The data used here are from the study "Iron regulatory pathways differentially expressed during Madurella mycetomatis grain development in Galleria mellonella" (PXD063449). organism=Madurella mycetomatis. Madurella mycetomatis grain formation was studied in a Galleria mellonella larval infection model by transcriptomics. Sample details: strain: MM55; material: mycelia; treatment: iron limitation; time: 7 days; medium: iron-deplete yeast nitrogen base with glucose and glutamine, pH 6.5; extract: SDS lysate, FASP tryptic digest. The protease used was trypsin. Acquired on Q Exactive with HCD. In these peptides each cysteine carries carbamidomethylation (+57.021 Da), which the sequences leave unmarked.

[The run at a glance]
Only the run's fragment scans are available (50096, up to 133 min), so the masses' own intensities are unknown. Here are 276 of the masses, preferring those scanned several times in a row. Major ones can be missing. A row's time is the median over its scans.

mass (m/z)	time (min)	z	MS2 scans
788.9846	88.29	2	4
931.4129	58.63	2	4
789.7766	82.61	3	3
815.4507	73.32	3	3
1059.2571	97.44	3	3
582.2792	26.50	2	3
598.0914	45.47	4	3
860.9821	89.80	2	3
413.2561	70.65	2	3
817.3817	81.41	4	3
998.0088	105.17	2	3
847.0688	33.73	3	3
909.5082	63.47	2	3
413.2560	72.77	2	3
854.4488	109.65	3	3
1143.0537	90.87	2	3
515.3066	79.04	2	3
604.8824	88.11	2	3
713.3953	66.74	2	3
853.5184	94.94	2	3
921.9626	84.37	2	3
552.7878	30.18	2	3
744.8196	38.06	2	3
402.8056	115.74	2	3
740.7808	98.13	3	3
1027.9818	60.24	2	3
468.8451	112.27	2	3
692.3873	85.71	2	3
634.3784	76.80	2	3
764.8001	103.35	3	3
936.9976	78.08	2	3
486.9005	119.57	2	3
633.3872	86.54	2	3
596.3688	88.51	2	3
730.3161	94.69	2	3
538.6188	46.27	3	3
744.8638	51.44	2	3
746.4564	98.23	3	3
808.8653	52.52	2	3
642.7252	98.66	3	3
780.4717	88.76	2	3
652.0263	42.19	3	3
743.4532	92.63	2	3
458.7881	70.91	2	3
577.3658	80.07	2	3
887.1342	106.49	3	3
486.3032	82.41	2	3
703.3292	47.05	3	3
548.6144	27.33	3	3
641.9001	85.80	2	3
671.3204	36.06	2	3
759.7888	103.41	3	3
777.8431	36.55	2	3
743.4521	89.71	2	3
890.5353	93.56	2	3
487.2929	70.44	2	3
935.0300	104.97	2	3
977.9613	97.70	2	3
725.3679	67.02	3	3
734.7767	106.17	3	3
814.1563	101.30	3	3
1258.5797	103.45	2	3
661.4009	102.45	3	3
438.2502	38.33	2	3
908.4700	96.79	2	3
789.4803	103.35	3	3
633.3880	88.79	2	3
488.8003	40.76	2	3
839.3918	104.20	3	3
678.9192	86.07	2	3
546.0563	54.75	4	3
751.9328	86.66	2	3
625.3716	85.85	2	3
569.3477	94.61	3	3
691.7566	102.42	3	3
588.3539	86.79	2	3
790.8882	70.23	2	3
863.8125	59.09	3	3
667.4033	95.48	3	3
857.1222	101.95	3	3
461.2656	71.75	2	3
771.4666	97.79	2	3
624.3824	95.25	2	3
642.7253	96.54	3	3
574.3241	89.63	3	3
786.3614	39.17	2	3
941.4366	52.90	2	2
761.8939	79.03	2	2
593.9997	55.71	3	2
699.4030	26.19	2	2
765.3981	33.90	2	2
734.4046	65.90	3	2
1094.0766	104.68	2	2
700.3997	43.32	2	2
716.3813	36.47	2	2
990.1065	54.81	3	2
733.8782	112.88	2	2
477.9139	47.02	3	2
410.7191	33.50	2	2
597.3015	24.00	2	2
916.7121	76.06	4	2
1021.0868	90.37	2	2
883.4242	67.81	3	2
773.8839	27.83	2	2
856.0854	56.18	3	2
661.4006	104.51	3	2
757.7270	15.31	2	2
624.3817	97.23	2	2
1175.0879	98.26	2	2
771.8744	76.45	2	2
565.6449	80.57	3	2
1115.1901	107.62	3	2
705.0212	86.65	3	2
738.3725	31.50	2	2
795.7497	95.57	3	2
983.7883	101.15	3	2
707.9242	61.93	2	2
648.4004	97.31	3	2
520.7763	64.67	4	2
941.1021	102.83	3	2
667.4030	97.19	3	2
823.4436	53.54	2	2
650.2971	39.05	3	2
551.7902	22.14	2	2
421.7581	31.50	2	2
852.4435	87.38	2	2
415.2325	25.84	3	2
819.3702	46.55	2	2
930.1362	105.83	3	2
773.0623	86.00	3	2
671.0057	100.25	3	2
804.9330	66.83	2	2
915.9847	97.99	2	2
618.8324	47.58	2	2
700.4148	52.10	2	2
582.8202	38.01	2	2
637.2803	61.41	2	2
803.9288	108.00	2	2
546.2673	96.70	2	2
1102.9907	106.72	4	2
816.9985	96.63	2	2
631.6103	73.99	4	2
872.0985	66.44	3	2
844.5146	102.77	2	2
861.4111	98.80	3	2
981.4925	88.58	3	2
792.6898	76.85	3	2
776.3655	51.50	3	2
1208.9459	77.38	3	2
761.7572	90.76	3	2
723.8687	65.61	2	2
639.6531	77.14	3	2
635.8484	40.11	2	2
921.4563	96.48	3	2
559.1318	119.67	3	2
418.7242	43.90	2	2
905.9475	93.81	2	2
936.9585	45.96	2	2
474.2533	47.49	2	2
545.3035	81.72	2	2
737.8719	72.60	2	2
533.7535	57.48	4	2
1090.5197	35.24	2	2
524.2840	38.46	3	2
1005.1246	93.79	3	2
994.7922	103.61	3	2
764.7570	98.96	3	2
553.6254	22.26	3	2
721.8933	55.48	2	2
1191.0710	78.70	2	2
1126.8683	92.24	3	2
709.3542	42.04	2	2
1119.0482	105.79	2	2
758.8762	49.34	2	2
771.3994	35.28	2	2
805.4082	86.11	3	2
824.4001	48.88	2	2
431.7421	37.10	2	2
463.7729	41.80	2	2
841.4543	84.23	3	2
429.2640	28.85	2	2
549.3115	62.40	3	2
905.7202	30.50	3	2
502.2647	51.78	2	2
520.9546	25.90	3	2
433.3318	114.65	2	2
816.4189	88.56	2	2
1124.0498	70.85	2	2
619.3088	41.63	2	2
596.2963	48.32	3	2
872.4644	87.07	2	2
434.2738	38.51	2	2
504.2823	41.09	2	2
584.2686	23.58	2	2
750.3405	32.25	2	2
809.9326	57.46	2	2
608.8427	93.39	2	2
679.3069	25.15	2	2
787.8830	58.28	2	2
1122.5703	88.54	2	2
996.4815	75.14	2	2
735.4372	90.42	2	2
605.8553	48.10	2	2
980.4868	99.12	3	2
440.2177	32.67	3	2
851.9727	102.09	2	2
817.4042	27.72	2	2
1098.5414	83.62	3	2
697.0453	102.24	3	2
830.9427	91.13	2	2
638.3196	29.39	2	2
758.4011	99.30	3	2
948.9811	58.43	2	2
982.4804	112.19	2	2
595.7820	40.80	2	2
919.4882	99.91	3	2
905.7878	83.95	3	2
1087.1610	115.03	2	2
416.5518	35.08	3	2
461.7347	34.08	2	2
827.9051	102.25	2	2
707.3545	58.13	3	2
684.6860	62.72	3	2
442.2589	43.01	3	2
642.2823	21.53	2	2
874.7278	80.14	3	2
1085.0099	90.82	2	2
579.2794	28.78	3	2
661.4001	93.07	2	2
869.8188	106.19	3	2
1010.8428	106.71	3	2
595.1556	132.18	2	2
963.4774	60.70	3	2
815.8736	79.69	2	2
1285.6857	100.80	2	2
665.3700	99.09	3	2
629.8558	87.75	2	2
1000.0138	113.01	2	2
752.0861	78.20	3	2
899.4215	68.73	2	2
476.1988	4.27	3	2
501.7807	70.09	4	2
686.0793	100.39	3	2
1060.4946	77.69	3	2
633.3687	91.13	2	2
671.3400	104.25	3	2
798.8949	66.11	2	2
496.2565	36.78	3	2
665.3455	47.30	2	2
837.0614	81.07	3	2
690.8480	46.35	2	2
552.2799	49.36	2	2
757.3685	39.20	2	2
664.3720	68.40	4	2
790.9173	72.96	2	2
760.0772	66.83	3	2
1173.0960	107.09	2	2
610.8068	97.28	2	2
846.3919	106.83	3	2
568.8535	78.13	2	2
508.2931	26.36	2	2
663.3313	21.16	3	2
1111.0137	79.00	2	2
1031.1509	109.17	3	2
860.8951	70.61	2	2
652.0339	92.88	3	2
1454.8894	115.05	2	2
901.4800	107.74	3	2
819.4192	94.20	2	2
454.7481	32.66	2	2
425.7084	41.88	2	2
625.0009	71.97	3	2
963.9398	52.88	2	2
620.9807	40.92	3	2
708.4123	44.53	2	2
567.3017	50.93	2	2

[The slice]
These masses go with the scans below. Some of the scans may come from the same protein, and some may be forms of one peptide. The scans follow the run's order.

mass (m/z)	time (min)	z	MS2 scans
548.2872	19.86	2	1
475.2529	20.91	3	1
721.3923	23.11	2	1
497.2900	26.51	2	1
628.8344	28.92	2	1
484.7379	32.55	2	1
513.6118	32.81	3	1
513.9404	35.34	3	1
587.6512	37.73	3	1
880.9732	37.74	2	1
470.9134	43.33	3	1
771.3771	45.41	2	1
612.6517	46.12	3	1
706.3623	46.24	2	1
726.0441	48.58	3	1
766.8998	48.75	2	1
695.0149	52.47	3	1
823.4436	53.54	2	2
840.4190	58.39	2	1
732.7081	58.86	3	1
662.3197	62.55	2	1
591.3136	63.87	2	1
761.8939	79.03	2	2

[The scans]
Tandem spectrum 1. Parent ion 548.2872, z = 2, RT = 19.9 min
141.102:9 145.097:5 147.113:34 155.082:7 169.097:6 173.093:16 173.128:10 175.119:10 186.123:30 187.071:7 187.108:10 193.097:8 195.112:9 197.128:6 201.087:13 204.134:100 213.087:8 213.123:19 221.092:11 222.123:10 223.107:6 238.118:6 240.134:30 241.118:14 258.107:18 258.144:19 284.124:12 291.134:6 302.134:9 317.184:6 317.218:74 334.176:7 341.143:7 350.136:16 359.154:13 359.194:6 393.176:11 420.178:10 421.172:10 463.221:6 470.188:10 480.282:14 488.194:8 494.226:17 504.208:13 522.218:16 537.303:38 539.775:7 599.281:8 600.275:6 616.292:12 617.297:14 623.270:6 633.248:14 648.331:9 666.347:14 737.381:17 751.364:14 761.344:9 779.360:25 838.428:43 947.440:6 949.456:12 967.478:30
Candidate: KETAEGYLGK - 99%
From: Endoplasmic reticulum chaperone BiP (MMYC01_200047, A0A150ASS0)
Peak assignments: int. TA-CO 145.097; y1 147.113; int. TA-H2O 155.082; int. TA 173.093; y2-H2O 186.123; int. EG 187.071; y2-NH3 187.108; int. GY-CO 193.097; int. AE 201.087; y2 204.134; int. GY 221.092; b2-H2O 240.134; b2-NH3 241.118; int. AEG 258.107; b2 258.144; int. ETA-H2O 284.124; int. ETA 302.134; y3 317.218; int. GYL 334.176; int. EGY 350.136; int. TAEG 359.154; b3 359.194; int. AEGY 421.172; int. EGYL 463.221; y4 480.282; y5 537.303; parent-NH3^2+ 539.775; b6 616.292; y6-H2O 648.331; y6 666.347; y7 737.381; a7 751.364; b7-H2O 761.344; b7 779.360; y8 838.428; b9 949.456; y9 967.478

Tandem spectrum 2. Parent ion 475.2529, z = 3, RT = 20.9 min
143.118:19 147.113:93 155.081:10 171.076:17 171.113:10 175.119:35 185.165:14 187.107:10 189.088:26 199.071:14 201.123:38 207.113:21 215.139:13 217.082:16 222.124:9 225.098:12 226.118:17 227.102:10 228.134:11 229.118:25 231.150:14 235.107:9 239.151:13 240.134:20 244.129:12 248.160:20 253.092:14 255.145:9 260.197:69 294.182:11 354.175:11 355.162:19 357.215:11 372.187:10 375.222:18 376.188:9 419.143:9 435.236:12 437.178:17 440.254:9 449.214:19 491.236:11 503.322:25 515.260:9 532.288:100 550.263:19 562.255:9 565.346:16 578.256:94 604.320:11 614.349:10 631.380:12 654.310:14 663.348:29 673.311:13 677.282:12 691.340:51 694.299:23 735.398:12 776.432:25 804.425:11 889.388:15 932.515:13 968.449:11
Candidate: KFSESDVQKDIK - 99%
From: Endoplasmic reticulum chaperone BiP (MMYC01_200047, A0A150ASS0)
Peak assignments: y1 147.113; y2 260.197; y3-H2O 357.215; int. QKD 372.187; y3 375.222; int. SESD 419.143; y4 503.322; b5-NH3 562.255; y5-NH3 614.349; y5 631.380; b6-NH3 677.282; b6 694.299; y8 932.515

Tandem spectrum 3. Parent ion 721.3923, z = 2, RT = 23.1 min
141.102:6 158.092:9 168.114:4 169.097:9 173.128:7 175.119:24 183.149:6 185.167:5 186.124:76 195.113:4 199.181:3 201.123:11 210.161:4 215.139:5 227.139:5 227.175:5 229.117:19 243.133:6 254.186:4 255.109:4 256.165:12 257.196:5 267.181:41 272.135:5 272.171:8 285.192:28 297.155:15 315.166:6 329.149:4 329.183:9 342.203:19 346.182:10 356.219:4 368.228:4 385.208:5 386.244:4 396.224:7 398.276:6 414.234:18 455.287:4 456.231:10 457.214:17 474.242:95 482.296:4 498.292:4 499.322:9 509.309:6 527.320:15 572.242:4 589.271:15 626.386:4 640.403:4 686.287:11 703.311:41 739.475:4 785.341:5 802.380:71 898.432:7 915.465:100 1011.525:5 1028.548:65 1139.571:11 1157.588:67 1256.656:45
Candidate: GKVEILVNDQGNR - 99%
From: Endoplasmic reticulum chaperone BiP (MMYC01_200047, A0A150ASS0)
Peak assignments: y1-NH3 158.092; b2-H2O 168.114; b2-NH3 169.097; y1 175.119; b2 186.124; int. IL-CO 199.181; int. VE-CO 201.123; int. EI-CO 215.139; int. IL 227.175; int. VE 229.117; int. EI 243.133; a3 257.196; b3-H2O 267.181; y2-NH3 272.135; b3 285.192; int. VEI 342.203; y3 346.182; int. EIL 356.219; b4-H2O 396.224; b4 414.234; int. VEIL 455.287; y4-H2O 456.231; y4-NH3 457.214; y4 474.242; a5 499.322; b5-H2O 509.309; b5 527.320; y5-NH3 572.242; y5 589.271; b6 640.403; y6-NH3 686.287; y6 703.311; b7 739.475; y7 802.380; y8-NH3 898.432; y8 915.465; y9-NH3 1011.525; y9 1028.548; y10-H2O 1139.571; y10 1157.588; y11 1256.656

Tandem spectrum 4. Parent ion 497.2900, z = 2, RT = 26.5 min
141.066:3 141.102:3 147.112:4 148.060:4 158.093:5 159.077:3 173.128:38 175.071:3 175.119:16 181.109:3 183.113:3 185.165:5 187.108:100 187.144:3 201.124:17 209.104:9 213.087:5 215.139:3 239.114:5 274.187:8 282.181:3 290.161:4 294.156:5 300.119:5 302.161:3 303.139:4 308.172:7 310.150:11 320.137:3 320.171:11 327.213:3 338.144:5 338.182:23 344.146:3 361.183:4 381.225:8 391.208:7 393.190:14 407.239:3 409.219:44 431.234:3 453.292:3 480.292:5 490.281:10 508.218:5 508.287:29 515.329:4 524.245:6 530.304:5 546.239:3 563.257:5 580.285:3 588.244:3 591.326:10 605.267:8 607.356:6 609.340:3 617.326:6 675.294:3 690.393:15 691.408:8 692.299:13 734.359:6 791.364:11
Candidate: VTHAVVTVPA - 99%
From: Endoplasmic reticulum chaperone BiP (MMYC01_200047, A0A150ASS0)
Peak assignments: a2 173.128; int. HA-CO 181.109; b2-H2O 183.113; y2 187.108; b2 201.124; int. HA 209.104; int. TH 239.114; int. HAV 308.172; int. THA 310.150; b3-H2O 320.171; b3 338.182; a4 381.225; b4-H2O 391.208; int. HAVV 407.239; b4 409.219; a5 480.292; b5-H2O 490.281; b5 508.287; b6 607.356; b7-H2O 690.393

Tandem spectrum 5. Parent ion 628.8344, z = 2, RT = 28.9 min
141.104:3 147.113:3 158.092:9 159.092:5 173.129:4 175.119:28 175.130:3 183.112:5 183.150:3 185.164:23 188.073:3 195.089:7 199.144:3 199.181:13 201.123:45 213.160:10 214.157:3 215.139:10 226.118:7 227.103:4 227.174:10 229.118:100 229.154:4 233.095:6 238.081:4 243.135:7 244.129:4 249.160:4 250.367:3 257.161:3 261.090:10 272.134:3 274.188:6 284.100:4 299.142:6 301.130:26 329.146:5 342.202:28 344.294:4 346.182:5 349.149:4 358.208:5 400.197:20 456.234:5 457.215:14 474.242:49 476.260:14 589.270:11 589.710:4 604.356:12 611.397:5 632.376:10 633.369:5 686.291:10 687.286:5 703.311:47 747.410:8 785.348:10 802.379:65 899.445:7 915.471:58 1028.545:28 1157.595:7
Relative to scan 3, this peptide measures about 185.12 Da lighter. Shared peaks include scan 3's y3, y4, y5, y6, y7, y8, y9 and y10. Shifted by that mass: scan 3's b4 to 229.118 (b2 here), b5 to 342.202 (b3 here).
Candidate: VEILVNDQGNR - 99%
From: Endoplasmic reticulum chaperone BiP (MMYC01_200047, A0A150ASS0)
Peak assignments: y1-NH3 158.092; y1 175.119; int. LV-CO 185.164; int. IL-CO 199.181; a2 201.123; int. LV 213.160; int. EI-CO 215.139; int. IL 227.174; b2 229.118; int. EI 243.135; y2-NH3 272.134; int. VND 329.146; b3 342.202; y3 346.182; y4-H2O 456.234; y4-NH3 457.215; y4 474.242; y5 589.270; y6-NH3 686.291; y6 703.311; y7-NH3 785.348; y7 802.379; y8 915.471; y9 1028.545; y10 1157.595

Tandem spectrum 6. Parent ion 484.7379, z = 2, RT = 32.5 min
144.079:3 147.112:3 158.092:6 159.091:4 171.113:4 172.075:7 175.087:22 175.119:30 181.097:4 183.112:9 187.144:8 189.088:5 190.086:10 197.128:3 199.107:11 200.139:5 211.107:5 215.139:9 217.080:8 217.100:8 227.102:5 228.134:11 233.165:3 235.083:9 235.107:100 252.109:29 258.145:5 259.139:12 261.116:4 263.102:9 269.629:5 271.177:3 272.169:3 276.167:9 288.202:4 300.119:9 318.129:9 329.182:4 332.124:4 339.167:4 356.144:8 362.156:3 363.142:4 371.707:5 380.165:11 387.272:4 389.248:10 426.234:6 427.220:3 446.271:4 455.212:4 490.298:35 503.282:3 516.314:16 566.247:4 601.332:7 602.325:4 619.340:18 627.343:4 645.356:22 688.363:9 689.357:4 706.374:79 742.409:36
Candidate: DFSETLTR - 99%
From: Endoplasmic reticulum chaperone BiP (MMYC01_200047, A0A150ASS0)
Peak assignments: y1-NH3 158.092; y1 175.119; int. TL-CO 187.144; int. SE-CO 189.088; int. TL-H2O 197.128; int. TL 215.139; int. SE 217.080; a2 235.107; y2-NH3 259.139; b2 263.102; y2 276.167; int. SET-H2O 300.119; int. SET 318.129; b3-H2O 332.124; y3 389.248; y7^2+ 427.220; y4 490.298; y5-H2O 601.332; y5 619.340; y6-H2O 688.363; y6 706.374

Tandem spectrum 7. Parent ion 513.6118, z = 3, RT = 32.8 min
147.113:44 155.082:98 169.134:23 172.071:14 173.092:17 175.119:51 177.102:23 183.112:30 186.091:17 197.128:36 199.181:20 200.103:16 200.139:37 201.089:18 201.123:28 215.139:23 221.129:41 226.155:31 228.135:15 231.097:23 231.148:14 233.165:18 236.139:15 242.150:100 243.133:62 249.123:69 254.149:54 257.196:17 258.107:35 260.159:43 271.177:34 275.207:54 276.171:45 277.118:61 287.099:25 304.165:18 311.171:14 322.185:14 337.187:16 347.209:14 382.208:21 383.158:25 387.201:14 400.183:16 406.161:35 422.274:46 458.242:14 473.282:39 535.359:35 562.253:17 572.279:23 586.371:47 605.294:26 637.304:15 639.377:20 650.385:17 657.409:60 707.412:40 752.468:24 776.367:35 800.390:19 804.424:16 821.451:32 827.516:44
Candidate: AKFEELNGDLFKK - 99%
From: Endoplasmic reticulum chaperone BiP (MMYC01_200047, A0A150ASS0)
Peak assignments: y1 147.113; b2-NH3 183.112; b2 200.139; y2-H2O 257.196; y2 275.207; int. NGD 287.099; b3 347.209; int. LNGD 400.183; int. FEE 406.161; y3 422.274; b4-H2O 458.242; y4 535.359; b5 605.294; y5 650.385; y6 707.412; y7-NH3 804.424; y7 821.451

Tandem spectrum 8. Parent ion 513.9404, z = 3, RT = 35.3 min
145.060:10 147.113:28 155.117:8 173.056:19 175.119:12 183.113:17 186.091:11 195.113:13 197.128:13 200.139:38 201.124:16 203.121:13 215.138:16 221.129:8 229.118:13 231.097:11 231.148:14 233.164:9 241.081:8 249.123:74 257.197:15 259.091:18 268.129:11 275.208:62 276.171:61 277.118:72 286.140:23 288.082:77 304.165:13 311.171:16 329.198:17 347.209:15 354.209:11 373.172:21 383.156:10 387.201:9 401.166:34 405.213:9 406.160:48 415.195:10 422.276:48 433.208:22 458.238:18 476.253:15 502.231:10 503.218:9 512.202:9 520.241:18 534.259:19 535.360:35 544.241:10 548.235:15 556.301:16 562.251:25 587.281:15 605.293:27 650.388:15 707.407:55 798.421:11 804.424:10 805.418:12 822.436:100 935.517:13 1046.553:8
Compared with scan 7, the neutral mass is about 0.99 Da heavier. Shared peaks include that scan's b3, b5, y1, y2, y3, y4, y5 and y6. Moved by the same mass: that scan's y7 to 822.436.
Candidate: AKFEELN(deam)GDLFKK - 99%
From: Endoplasmic reticulum chaperone BiP (MMYC01_200047, A0A150ASS0)
Peak assignments: y1 147.113; b2-NH3 183.113; b2 200.139; y2-H2O 257.197; y2 275.208; int. LN(deam)G 286.140; int. N(deam)GD 288.082; b3-H2O 329.198; b3 347.209; y6^2+ 354.209; int. KFE-H2O 387.201; int. LN(deam)GD 401.166; int. KFE 405.213; int. FEE 406.160; y3 422.276; int. GDLF 433.208; b4-H2O 458.238; b4 476.253; int. KFEE 534.259; y4 535.360; b5-H2O 587.281; b5 605.293; y5 650.388; y6 707.407; y7-H2O 804.424; y7 822.436; y8 935.517; y9-H2O 1046.553

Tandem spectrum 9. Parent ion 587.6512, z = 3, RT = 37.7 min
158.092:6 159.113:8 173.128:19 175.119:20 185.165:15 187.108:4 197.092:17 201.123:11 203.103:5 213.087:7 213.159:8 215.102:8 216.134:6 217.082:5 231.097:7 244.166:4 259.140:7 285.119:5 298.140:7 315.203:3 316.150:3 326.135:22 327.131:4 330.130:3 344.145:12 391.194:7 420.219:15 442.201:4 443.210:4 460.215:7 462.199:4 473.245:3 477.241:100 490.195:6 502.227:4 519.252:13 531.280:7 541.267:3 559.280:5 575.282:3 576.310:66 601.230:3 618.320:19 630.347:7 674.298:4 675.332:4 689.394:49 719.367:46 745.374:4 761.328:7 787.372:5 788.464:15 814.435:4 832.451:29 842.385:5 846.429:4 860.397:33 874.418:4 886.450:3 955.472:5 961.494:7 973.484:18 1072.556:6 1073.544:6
Candidate: VSKSEVDDIVLVGGSTR - 99%
From: Endoplasmic reticulum chaperone BiP (MMYC01_200047, A0A150ASS0)
Peak assignments: y1-NH3 158.092; a2 159.113; y1 175.119; int. IV-CO 185.165; b2 187.108; int. IV 213.159; int. VD 215.102; int. SK 216.134; int. SE 217.082; y2-NH3 259.140; int. SEV-H2O 298.140; b3 315.203; int. SEV 316.150; int. EVD-H2O 326.135; int. VDD 330.130; int. EVD 344.145; y4 420.219; y5-NH3 460.215; y5 477.241; b5 531.280; y6-NH3 559.280; y6 576.310; b6 630.347; y7 689.394; b7 745.374; y8 788.464; b8-H2O 842.385; b8 860.397; b9-H2O 955.472; b9 973.484; b10 1072.556

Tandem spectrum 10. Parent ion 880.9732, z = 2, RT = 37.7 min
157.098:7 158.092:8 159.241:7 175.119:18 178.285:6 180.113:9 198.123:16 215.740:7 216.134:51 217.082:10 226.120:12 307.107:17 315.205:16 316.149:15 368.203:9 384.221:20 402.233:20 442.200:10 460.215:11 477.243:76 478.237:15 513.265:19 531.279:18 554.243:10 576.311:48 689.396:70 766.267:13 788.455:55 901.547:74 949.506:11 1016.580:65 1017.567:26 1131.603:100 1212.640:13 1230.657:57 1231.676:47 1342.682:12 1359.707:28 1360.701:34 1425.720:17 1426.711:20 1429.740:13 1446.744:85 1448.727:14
The same neutral mass as scan 9, at another charge and at about the same time. The peaks in common include that scan's b3, b5, y1, y5, y6, y7 and y8.
Candidate: VSKSEVDDIVLVGGSTR - 99%
From: Endoplasmic reticulum chaperone BiP (MMYC01_200047, A0A150ASS0)
Peak assignments: int. VG 157.098; y1-NH3 158.092; y1 175.119; int. SK-H2O 198.123; int. SK 216.134; int. SE 217.082; b3 315.205; int. SEV 316.149; b4-H2O 384.221; b4 402.233; y5-NH3 460.215; y5 477.243; b9-H2O^2+ 478.237; b5-H2O 513.265; b5 531.279; y6 576.311; y7 689.396; y8 788.455; y9 901.547; y10 1016.580; y11 1131.603; y12 1230.657; y13-NH3 1342.682; y13 1359.707; y13 M+1 1360.701; y14 1446.744

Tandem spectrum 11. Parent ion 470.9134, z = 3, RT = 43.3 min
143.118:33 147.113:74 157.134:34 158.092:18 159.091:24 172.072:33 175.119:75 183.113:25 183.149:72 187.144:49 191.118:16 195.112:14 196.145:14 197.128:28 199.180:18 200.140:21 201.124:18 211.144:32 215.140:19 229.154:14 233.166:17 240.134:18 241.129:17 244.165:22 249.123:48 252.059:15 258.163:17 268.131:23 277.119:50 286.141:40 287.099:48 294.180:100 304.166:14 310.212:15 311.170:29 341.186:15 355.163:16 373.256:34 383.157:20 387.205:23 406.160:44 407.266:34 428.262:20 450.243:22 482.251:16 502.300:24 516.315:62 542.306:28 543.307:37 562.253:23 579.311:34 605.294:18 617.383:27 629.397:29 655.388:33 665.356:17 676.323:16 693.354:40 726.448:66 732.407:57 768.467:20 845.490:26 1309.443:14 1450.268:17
Relative to scan 7, the neutral mass is about 128.10 Da lighter. The peaks in common include scan 7's b2, b5 and y1. Shifted by that mass: scan 7's y3 to 294.180 (y2 here), y4 to 407.266 (y3 here), y6 to 579.311 (y5 here), y7 to 693.354 (y6 here).
Candidate: AKFEELNGDLFK - 98%
From: Endoplasmic reticulum chaperone BiP (MMYC01_200047, A0A150ASS0)
Peak assignments: y1 147.113; b2-NH3 183.113; b2 200.140; y2 294.180; y3 407.266; y5 579.311; b5 605.294; y6 693.354

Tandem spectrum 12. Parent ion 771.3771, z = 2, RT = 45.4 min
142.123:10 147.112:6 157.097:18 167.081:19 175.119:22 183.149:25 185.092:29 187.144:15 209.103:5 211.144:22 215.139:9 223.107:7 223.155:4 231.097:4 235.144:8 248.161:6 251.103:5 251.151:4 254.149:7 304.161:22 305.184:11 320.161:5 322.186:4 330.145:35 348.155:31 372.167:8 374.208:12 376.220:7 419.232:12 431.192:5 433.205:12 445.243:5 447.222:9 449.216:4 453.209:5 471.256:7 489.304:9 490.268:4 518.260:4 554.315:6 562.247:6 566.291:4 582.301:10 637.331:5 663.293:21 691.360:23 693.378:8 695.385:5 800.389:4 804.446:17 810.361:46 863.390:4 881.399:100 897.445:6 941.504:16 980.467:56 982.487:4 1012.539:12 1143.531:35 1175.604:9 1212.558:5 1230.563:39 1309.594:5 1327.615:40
Candidate: ITPSYVAFTEEER - 99%
From: Endoplasmic reticulum chaperone BiP (MMYC01_200047, A0A150ASS0)
Peak assignments: int. PS-H2O 167.081; y1 175.119; int. PS 185.092; a2 187.144; b2 215.139; int. SY-CO 223.107; int. TE 231.097; int. SY 251.103; y2 304.161; int. AFT 320.161; int. PSY-H2O 330.145; int. PSY 348.155; y3 433.205; int. PSYV 447.222; int. PSYVA 518.260; y4 562.247; y5 663.293; y6 810.361; y7-H2O 863.390; y7 881.399; y8 980.467; y9 1143.531; y10-H2O 1212.558; y10 1230.563; y11-H2O 1309.594; y11 1327.615
Likely also present: GVPLYAHISDLAGTK/2 at m/z 771.42, with y1 147.112; b2 157.097; y2 248.161; b3 254.149; y3 305.184; y4 376.220; y5 489.304; y7 691.360; y8 804.446; y9 941.504; y10 1012.539; y11 1175.604

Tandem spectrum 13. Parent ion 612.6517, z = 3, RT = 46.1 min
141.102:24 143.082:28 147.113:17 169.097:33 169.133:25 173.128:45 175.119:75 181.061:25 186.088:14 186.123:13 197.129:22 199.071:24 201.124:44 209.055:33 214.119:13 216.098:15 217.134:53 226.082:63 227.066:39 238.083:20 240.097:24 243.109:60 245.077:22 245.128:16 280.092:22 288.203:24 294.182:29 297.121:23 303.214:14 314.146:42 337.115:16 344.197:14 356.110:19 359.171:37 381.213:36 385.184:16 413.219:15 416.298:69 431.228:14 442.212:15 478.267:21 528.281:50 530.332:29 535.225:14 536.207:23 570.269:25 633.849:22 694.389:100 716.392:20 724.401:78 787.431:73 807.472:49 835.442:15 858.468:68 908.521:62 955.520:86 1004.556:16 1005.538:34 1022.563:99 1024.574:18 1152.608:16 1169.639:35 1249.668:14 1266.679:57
Candidate: NQAAANPFNTIYDIKR - 99%
From: Endoplasmic reticulum chaperone BiP (MMYC01_200047, A0A150ASS0)
Peak assignments: int. AA 143.082; y1 175.119; int. AN 186.088; int. AAA 214.119; int. NT 216.098; int. PF-CO 217.134; b2-NH3 226.082; b2 243.109; int. PF 245.128; b3-NH3 297.121; y2 303.214; b3 314.146; int. NPF 359.171; b4 385.184; y3 416.298; b6 570.269; y10^2+ 633.849; y5 694.389; y6 807.472; y7 908.521; y8-H2O 1004.556; y8-NH3 1005.538; y8 1022.563; y9-NH3 1152.608; y9 1169.639; y10-NH3 1249.668; y10 1266.679

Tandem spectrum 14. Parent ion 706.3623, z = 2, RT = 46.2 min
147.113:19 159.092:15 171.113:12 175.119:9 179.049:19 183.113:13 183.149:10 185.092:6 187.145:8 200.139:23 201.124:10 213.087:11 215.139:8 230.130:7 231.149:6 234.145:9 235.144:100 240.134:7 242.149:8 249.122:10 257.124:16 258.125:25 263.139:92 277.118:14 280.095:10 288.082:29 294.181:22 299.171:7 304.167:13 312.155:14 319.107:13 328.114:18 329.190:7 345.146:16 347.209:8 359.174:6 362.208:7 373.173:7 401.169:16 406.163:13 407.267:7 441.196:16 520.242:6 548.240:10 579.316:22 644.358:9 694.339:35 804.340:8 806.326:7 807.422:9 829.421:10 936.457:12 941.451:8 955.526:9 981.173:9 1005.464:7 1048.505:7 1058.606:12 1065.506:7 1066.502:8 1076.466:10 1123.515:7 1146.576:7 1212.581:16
Against scan 11, this peptide measures about 0.99 Da heavier. The peaks in common include scan 11's b2, y1, y2, y3 and y5. Shifted by that mass: that scan's y6 to 694.339.
Candidate: AKFEELN(deam)GDLFK - 90%
From: Endoplasmic reticulum chaperone BiP (MMYC01_200047, A0A150ASS0)
Peak assignments: y1 147.113; b2-NH3 183.113; b2 200.139; int. N(deam)GD 288.082; y2 294.181; b3 347.209; int. LN(deam)GD 401.169; int. FEE 406.163; y3 407.267; y5 579.316; y6 694.339; y7 807.422; y8 936.457; b9 1005.464; y9 1065.506; y9 M+1 1066.502; y10 1212.581

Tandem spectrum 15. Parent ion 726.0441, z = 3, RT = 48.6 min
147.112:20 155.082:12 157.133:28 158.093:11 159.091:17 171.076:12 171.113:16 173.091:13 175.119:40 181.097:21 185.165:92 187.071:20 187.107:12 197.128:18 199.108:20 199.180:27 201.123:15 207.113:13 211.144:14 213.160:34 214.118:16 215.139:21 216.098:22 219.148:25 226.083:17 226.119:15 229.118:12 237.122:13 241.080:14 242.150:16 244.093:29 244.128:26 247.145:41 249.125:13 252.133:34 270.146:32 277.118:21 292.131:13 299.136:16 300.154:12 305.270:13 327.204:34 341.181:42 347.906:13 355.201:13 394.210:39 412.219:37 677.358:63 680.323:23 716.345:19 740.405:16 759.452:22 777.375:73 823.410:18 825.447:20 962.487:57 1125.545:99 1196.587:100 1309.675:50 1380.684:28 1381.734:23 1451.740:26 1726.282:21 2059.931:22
Candidate: IVNEPTAAAIAYGLDKTSGER - 99%
From: Endoplasmic reticulum chaperone BiP (MMYC01_200047, A0A150ASS0)
Peak assignments: y1-NH3 158.093; y1 175.119; y3^2+ 181.097; a2 185.165; b2 213.160; int. AAA 214.118; y4-NH3^2+ 216.098; int. TAA-H2O 226.119; int. TAA 244.128; int. PTA-H2O 252.133; int. PTA 270.146; int. AYG 292.131; b3 327.204; int. PTAA 341.181; int. PTAAA 412.219; y6 677.358; y9 962.487; y10 1125.545; y11 1196.587; y12 1309.675; y14 1451.740

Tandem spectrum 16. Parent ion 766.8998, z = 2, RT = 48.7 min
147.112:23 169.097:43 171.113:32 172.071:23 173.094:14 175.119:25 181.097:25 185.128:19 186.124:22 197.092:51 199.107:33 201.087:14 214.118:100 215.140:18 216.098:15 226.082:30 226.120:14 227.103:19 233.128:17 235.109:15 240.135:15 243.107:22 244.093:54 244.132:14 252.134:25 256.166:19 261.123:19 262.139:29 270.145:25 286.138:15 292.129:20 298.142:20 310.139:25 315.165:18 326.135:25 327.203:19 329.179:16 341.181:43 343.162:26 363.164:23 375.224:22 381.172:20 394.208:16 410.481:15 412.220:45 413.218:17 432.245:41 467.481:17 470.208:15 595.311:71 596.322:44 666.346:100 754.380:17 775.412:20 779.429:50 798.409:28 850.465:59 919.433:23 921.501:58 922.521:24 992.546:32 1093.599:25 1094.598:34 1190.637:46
Candidate: VNEPTAAAIAYGLDK - 70%; VNEPTAAALAYGLDK - 25%
From: Endoplasmic reticulum chaperone BiP (MMYC01_200047, A0A150ASS0)
Peak assignments for the first candidate: y1 147.112; int. GL 171.113; int. TA 173.094; int. PT-H2O 181.097; int. AI 185.128; a2 186.124; b2-NH3 197.092; int. PT 199.107; b2 214.118; int. NE-CO 216.098; int. NE-H2O 226.082; int. EP 227.103; int. AY 235.109; int. NE 244.093; y2-H2O 244.132; int. PTA-H2O 252.134; int. AAI 256.166; y2 262.139; int. PTA 270.145; int. GLD 286.138; int. AYG 292.129; a3 315.165; b3-NH3 326.135; int. AAAI 327.203; int. PTAA 341.181; b3 343.162; y3 375.224; int. PTAAA 412.220; y4 432.245; y5 595.311; y6 666.346; b8 754.380; y7 779.429; y8 850.465; y9 921.501; y10 992.546; y11 1093.599; y12 1190.637

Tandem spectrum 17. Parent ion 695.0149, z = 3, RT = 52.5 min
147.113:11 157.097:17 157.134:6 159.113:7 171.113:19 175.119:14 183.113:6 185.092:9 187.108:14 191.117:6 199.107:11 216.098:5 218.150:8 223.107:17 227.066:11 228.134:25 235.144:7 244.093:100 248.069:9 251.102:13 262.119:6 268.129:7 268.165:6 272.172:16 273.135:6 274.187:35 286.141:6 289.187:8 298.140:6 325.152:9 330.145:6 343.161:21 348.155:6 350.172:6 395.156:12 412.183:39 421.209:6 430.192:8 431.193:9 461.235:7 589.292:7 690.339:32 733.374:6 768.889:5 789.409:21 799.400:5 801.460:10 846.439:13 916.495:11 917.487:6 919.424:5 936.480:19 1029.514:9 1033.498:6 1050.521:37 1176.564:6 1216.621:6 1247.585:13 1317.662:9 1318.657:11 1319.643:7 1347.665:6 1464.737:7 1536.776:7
Candidate: TPSYVAFTEEERLVGDAAK - 90%
From: Endoplasmic reticulum chaperone BiP (MMYC01_200047, A0A150ASS0)
Peak assignments: y1 147.113; a2 171.113; b2 199.107; y2 218.150; b3-H2O 268.129; b3 286.141; y3 289.187; b4-H2O 431.193; y5 461.235; y11 1216.621; y12 1317.662; y12 M+1 1318.657; y13 1464.737

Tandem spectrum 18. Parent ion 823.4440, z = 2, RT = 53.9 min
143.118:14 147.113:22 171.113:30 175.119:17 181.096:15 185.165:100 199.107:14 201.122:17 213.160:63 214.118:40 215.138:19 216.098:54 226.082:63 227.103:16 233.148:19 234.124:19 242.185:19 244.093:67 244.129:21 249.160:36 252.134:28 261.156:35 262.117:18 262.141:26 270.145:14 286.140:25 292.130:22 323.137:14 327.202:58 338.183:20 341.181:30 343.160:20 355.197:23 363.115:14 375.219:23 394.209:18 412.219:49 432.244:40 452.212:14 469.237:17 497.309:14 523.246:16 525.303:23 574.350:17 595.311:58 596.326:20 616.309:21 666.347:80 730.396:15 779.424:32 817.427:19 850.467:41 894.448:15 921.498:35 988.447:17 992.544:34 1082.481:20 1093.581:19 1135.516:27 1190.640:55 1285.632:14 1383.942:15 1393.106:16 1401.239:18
Compared with scan 15, this peptide measures about 530.24 Da lighter. The peaks in common include that scan's b2 and b3. Moved by the same mass: that scan's y9 to 432.244 (y4 here), y10 to 595.311 (y5 here), y11 to 666.347 (y6 here), y12 to 779.424 (y7 here), y14 to 921.498 (y9 here).
Candidate: IVNEPTAAAIAYGLDK - 99%
From: Endoplasmic reticulum chaperone BiP (MMYC01_200047, A0A150ASS0)
Peak assignments: y1 147.113; a2 185.165; b2 213.160; int. AAA 214.118; y2-H2O 244.129; int. PTA-H2O 252.134; y2 262.141; int. PTA 270.145; int. GLD 286.140; int. AYG 292.130; b3 327.202; int. PTAA 341.181; int. VNE 343.160; y3 375.219; int. PTAAA 412.219; y4 432.244; int. PTAAAI 525.303; y5 595.311; y6 666.347; y7 779.424; y8 850.467; y9 921.498; y10 992.544; y11 1093.581; y12 1190.640

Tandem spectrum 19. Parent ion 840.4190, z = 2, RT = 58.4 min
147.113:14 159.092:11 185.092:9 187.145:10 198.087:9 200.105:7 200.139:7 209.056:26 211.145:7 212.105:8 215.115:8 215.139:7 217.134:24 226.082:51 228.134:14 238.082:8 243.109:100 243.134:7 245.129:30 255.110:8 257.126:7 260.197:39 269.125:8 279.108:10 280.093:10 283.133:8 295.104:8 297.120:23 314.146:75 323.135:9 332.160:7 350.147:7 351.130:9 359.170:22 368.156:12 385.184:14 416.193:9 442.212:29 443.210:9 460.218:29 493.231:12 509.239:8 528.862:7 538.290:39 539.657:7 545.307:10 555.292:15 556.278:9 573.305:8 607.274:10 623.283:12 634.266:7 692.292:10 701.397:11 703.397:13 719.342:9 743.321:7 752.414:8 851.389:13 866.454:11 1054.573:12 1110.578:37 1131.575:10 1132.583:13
Relative to scan 13, this peptide measures about 156.11 Da lighter. Shared peaks include that scan's b2, b3 and b4. Shifted by that mass: scan 13's y5 to 538.290 (y4 here), y7 to 752.414 (y6 here), y8 to 866.454 (y7 here), y10 to 1110.578 (y9 here).
Candidate: NQAAANPFNTIYDIK - 99%
From: Endoplasmic reticulum chaperone BiP (MMYC01_200047, A0A150ASS0)
Peak assignments: y1 147.113; int. TI-CO 187.145; int. QA 200.105; int. NP 212.105; a2 215.115; int. TI 215.139; int. PF-CO 217.134; b2-NH3 226.082; b2 243.109; int. PF 245.129; int. AAN 257.126; y2 260.197; b3-NH3 297.120; b3 314.146; int. NPF 359.170; b4-NH3 368.156; b4 385.184; int. PFNT 460.218; int. TIYD 493.231; y4 538.290; int. PFNTI 573.305; y6 752.414; y7 866.454; y9 1110.578

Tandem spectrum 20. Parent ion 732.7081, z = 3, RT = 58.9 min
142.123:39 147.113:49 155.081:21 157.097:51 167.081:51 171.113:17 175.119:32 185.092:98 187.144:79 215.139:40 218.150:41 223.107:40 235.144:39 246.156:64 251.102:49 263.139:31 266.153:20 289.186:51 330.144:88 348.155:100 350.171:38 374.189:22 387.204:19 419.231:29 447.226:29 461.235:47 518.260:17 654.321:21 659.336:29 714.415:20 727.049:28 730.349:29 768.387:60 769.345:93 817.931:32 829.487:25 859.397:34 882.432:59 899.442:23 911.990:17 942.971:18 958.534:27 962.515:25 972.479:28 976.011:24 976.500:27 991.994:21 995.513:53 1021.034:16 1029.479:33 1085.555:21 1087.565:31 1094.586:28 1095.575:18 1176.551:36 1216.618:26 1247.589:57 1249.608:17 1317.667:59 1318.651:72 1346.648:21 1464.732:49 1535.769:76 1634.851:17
Compared with scan 17, the neutral mass is about 113.08 Da heavier. Shared peaks include scan 17's y1, y2, y3, y5, y11, y12 and y13.
Candidate: ITPSYVAFTEEERLVGDAAK - 99%
From: Endoplasmic reticulum chaperone BiP (MMYC01_200047, A0A150ASS0)
Peak assignments: y1 147.113; a2 187.144; b2 215.139; y2 218.150; y3 289.186; int. PSY-H2O 330.144; int. PSY 348.155; int. SYV 350.171; int. VAFT 419.231; int. PSYV 447.226; y5 461.235; int. PSYVA 518.260; y12^2+ 659.336; y14^2+ 768.387; y15^2+ 817.931; y8 829.487; y17^2+ 942.971; y9 958.534; y10 1087.565; y11 1216.618; y12 1317.667; y13 1464.732; y14 1535.769; y15 1634.851

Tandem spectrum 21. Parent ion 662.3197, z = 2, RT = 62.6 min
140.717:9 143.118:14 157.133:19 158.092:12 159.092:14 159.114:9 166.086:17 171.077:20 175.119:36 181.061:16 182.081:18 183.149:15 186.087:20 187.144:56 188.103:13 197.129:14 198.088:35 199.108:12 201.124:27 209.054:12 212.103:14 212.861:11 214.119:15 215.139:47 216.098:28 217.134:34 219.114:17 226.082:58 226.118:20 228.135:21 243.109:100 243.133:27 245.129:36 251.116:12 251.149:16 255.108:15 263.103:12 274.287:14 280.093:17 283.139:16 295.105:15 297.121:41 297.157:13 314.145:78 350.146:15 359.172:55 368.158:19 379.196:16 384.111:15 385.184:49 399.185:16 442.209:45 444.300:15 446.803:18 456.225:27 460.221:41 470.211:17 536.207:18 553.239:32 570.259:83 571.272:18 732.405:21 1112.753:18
Relative to scan 19, this peptide measures about 356.20 Da lighter. The peaks in common include that scan's b2, b3 and b4.
Candidate: NQAAANPFNTIY - 99%
From: Endoplasmic reticulum chaperone BiP (MMYC01_200047, A0A150ASS0)
Peak assignments: y1 182.081; int. AAA 214.119; b2-NH3 226.082; b2 243.109; int. ANP 283.139; b3-NH3 297.121; b3 314.145; int. NPF 359.172; b4-NH3 368.158; b4 385.184; b5 456.225; int. PFNT 460.221; b6-NH3 553.239; b6 570.259

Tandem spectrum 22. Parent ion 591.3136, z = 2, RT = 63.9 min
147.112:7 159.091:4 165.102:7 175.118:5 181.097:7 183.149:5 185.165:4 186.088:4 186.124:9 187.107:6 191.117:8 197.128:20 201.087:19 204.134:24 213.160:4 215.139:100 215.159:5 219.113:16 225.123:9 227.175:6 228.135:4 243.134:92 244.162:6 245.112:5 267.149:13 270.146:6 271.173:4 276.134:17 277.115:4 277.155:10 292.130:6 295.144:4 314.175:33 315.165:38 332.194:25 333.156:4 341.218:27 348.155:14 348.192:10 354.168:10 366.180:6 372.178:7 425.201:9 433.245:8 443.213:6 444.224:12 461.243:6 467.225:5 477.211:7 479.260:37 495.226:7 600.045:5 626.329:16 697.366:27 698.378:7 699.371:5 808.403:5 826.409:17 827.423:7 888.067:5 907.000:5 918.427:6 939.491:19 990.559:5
Candidate: IEIEAFFQGK - 99%
From: Endoplasmic reticulum chaperone BiP (MMYC01_200047, A0A150ASS0)
Peak assignments: y1 147.112; int. QG 186.088; y2-H2O 186.124; y2-NH3 187.107; int. AF-CO 191.117; int. EA 201.087; y2 204.134; a2 215.139; int. AF 219.113; b2-H2O 225.123; b2 243.134; int. FF-CO 267.149; int. FQ 276.134; int. FF 295.144; y3-NH3 315.165; y3 332.194; int. FQG 333.156; int. EAF 348.155; int. EIE-H2O 354.168; int. AFF 366.180; int. EIE 372.178; int. EIEA 443.213; y8-H2O^2+ 461.243; y4 479.260; int. EAFF 495.226; y5 626.329; y6 697.366; y7-H2O 808.403; y7 826.409; y8 939.491

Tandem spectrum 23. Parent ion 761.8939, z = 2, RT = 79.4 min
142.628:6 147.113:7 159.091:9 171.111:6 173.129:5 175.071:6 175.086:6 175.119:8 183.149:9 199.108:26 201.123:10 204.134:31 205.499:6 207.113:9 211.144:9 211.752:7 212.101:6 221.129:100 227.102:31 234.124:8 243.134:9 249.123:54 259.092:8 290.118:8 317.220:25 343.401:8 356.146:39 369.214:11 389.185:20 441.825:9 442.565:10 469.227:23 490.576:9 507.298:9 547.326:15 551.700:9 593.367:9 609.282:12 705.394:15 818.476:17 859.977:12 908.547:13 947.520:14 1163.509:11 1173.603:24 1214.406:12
Candidate: TFTPEEISAMVLGK - 99%
From: Endoplasmic reticulum chaperone BiP (MMYC01_200047, A0A150ASS0)
Peak assignments: y1 147.113; int. LG 171.111; int. IS-CO 173.129; int. TP 199.108; int. IS 201.123; y2 204.134; a2 221.129; int. PE 227.102; int. EI 243.134; b2 249.123; int. EE 259.092; int. SAM 290.118; y3 317.220; int. PEE 356.146; int. SAMV 389.185; int. PEEI 469.227; y5 547.326; y7 705.394; y8 818.476; y9 947.520

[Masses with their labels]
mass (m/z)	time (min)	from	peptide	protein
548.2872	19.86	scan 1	KETAEGYLGK	Endoplasmic reticulum chaperone BiP (A0A150ASS0)
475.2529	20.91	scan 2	KFSESDVQKDIK	Endoplasmic reticulum chaperone BiP (A0A150ASS0)
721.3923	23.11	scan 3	GKVEILVNDQGNR	Endoplasmic reticulum chaperone BiP (A0A150ASS0)
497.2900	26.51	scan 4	VTHAVVTVPA	Endoplasmic reticulum chaperone BiP (A0A150ASS0)
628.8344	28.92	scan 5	VEILVNDQGNR	Endoplasmic reticulum chaperone BiP (A0A150ASS0)
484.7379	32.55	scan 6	DFSETLTR	Endoplasmic reticulum chaperone BiP (A0A150ASS0)
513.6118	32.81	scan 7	AKFEELNGDLFKK	Endoplasmic reticulum chaperone BiP (A0A150ASS0)
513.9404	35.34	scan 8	AKFEELN(deam)GDLFKK	Endoplasmic reticulum chaperone BiP (A0A150ASS0)
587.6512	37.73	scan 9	VSKSEVDDIVLVGGSTR	Endoplasmic reticulum chaperone BiP (A0A150ASS0)
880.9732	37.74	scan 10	VSKSEVDDIVLVGGSTR	Endoplasmic reticulum chaperone BiP (A0A150ASS0)
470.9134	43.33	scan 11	AKFEELNGDLFK	Endoplasmic reticulum chaperone BiP (A0A150ASS0)
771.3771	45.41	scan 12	ITPSYVAFTEEER	Endoplasmic reticulum chaperone BiP (A0A150ASS0)
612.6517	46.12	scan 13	NQAAANPFNTIYDIKR	Endoplasmic reticulum chaperone BiP (A0A150ASS0)
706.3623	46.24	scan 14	AKFEELN(deam)GDLFK	Endoplasmic reticulum chaperone BiP (A0A150ASS0)
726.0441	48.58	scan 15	IVNEPTAAAIAYGLDKTSGER	Endoplasmic reticulum chaperone BiP (A0A150ASS0)
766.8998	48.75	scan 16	VNEPTAAAIAYGLDK (I or L uncertain)	Endoplasmic reticulum chaperone BiP (A0A150ASS0)
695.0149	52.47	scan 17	TPSYVAFTEEERLVGDAAK	Endoplasmic reticulum chaperone BiP (A0A150ASS0)
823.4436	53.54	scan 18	IVNEPTAAAIAYGLDK	Endoplasmic reticulum chaperone BiP (A0A150ASS0)
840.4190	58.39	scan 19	NQAAANPFNTIYDIK	Endoplasmic reticulum chaperone BiP (A0A150ASS0)
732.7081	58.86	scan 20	ITPSYVAFTEEERLVGDAAK	Endoplasmic reticulum chaperone BiP (A0A150ASS0)
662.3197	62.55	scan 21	NQAAANPFNTIY	Endoplasmic reticulum chaperone BiP (A0A150ASS0)
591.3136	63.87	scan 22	IEIEAFFQGK	Endoplasmic reticulum chaperone BiP (A0A150ASS0)
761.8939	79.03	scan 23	TFTPEEISAMVLGK	Endoplasmic reticulum chaperone BiP (A0A150ASS0)

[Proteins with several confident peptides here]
- Scans 1, 2, 3, 4, 5, 6, 7, 8, 9, 10, 11, 12, 13, 14, 15, 16, 17, 18, 19, 20, 21, 22 and 23: 20 peptides of Endoplasmic reticulum chaperone BiP (MMYC01_200047, A0A150ASS0). These scans cover residues 59-107, 112-123, 148-161, 163-172, 174-183, 207-227, 316-346 and 360-376 of its 663 residues.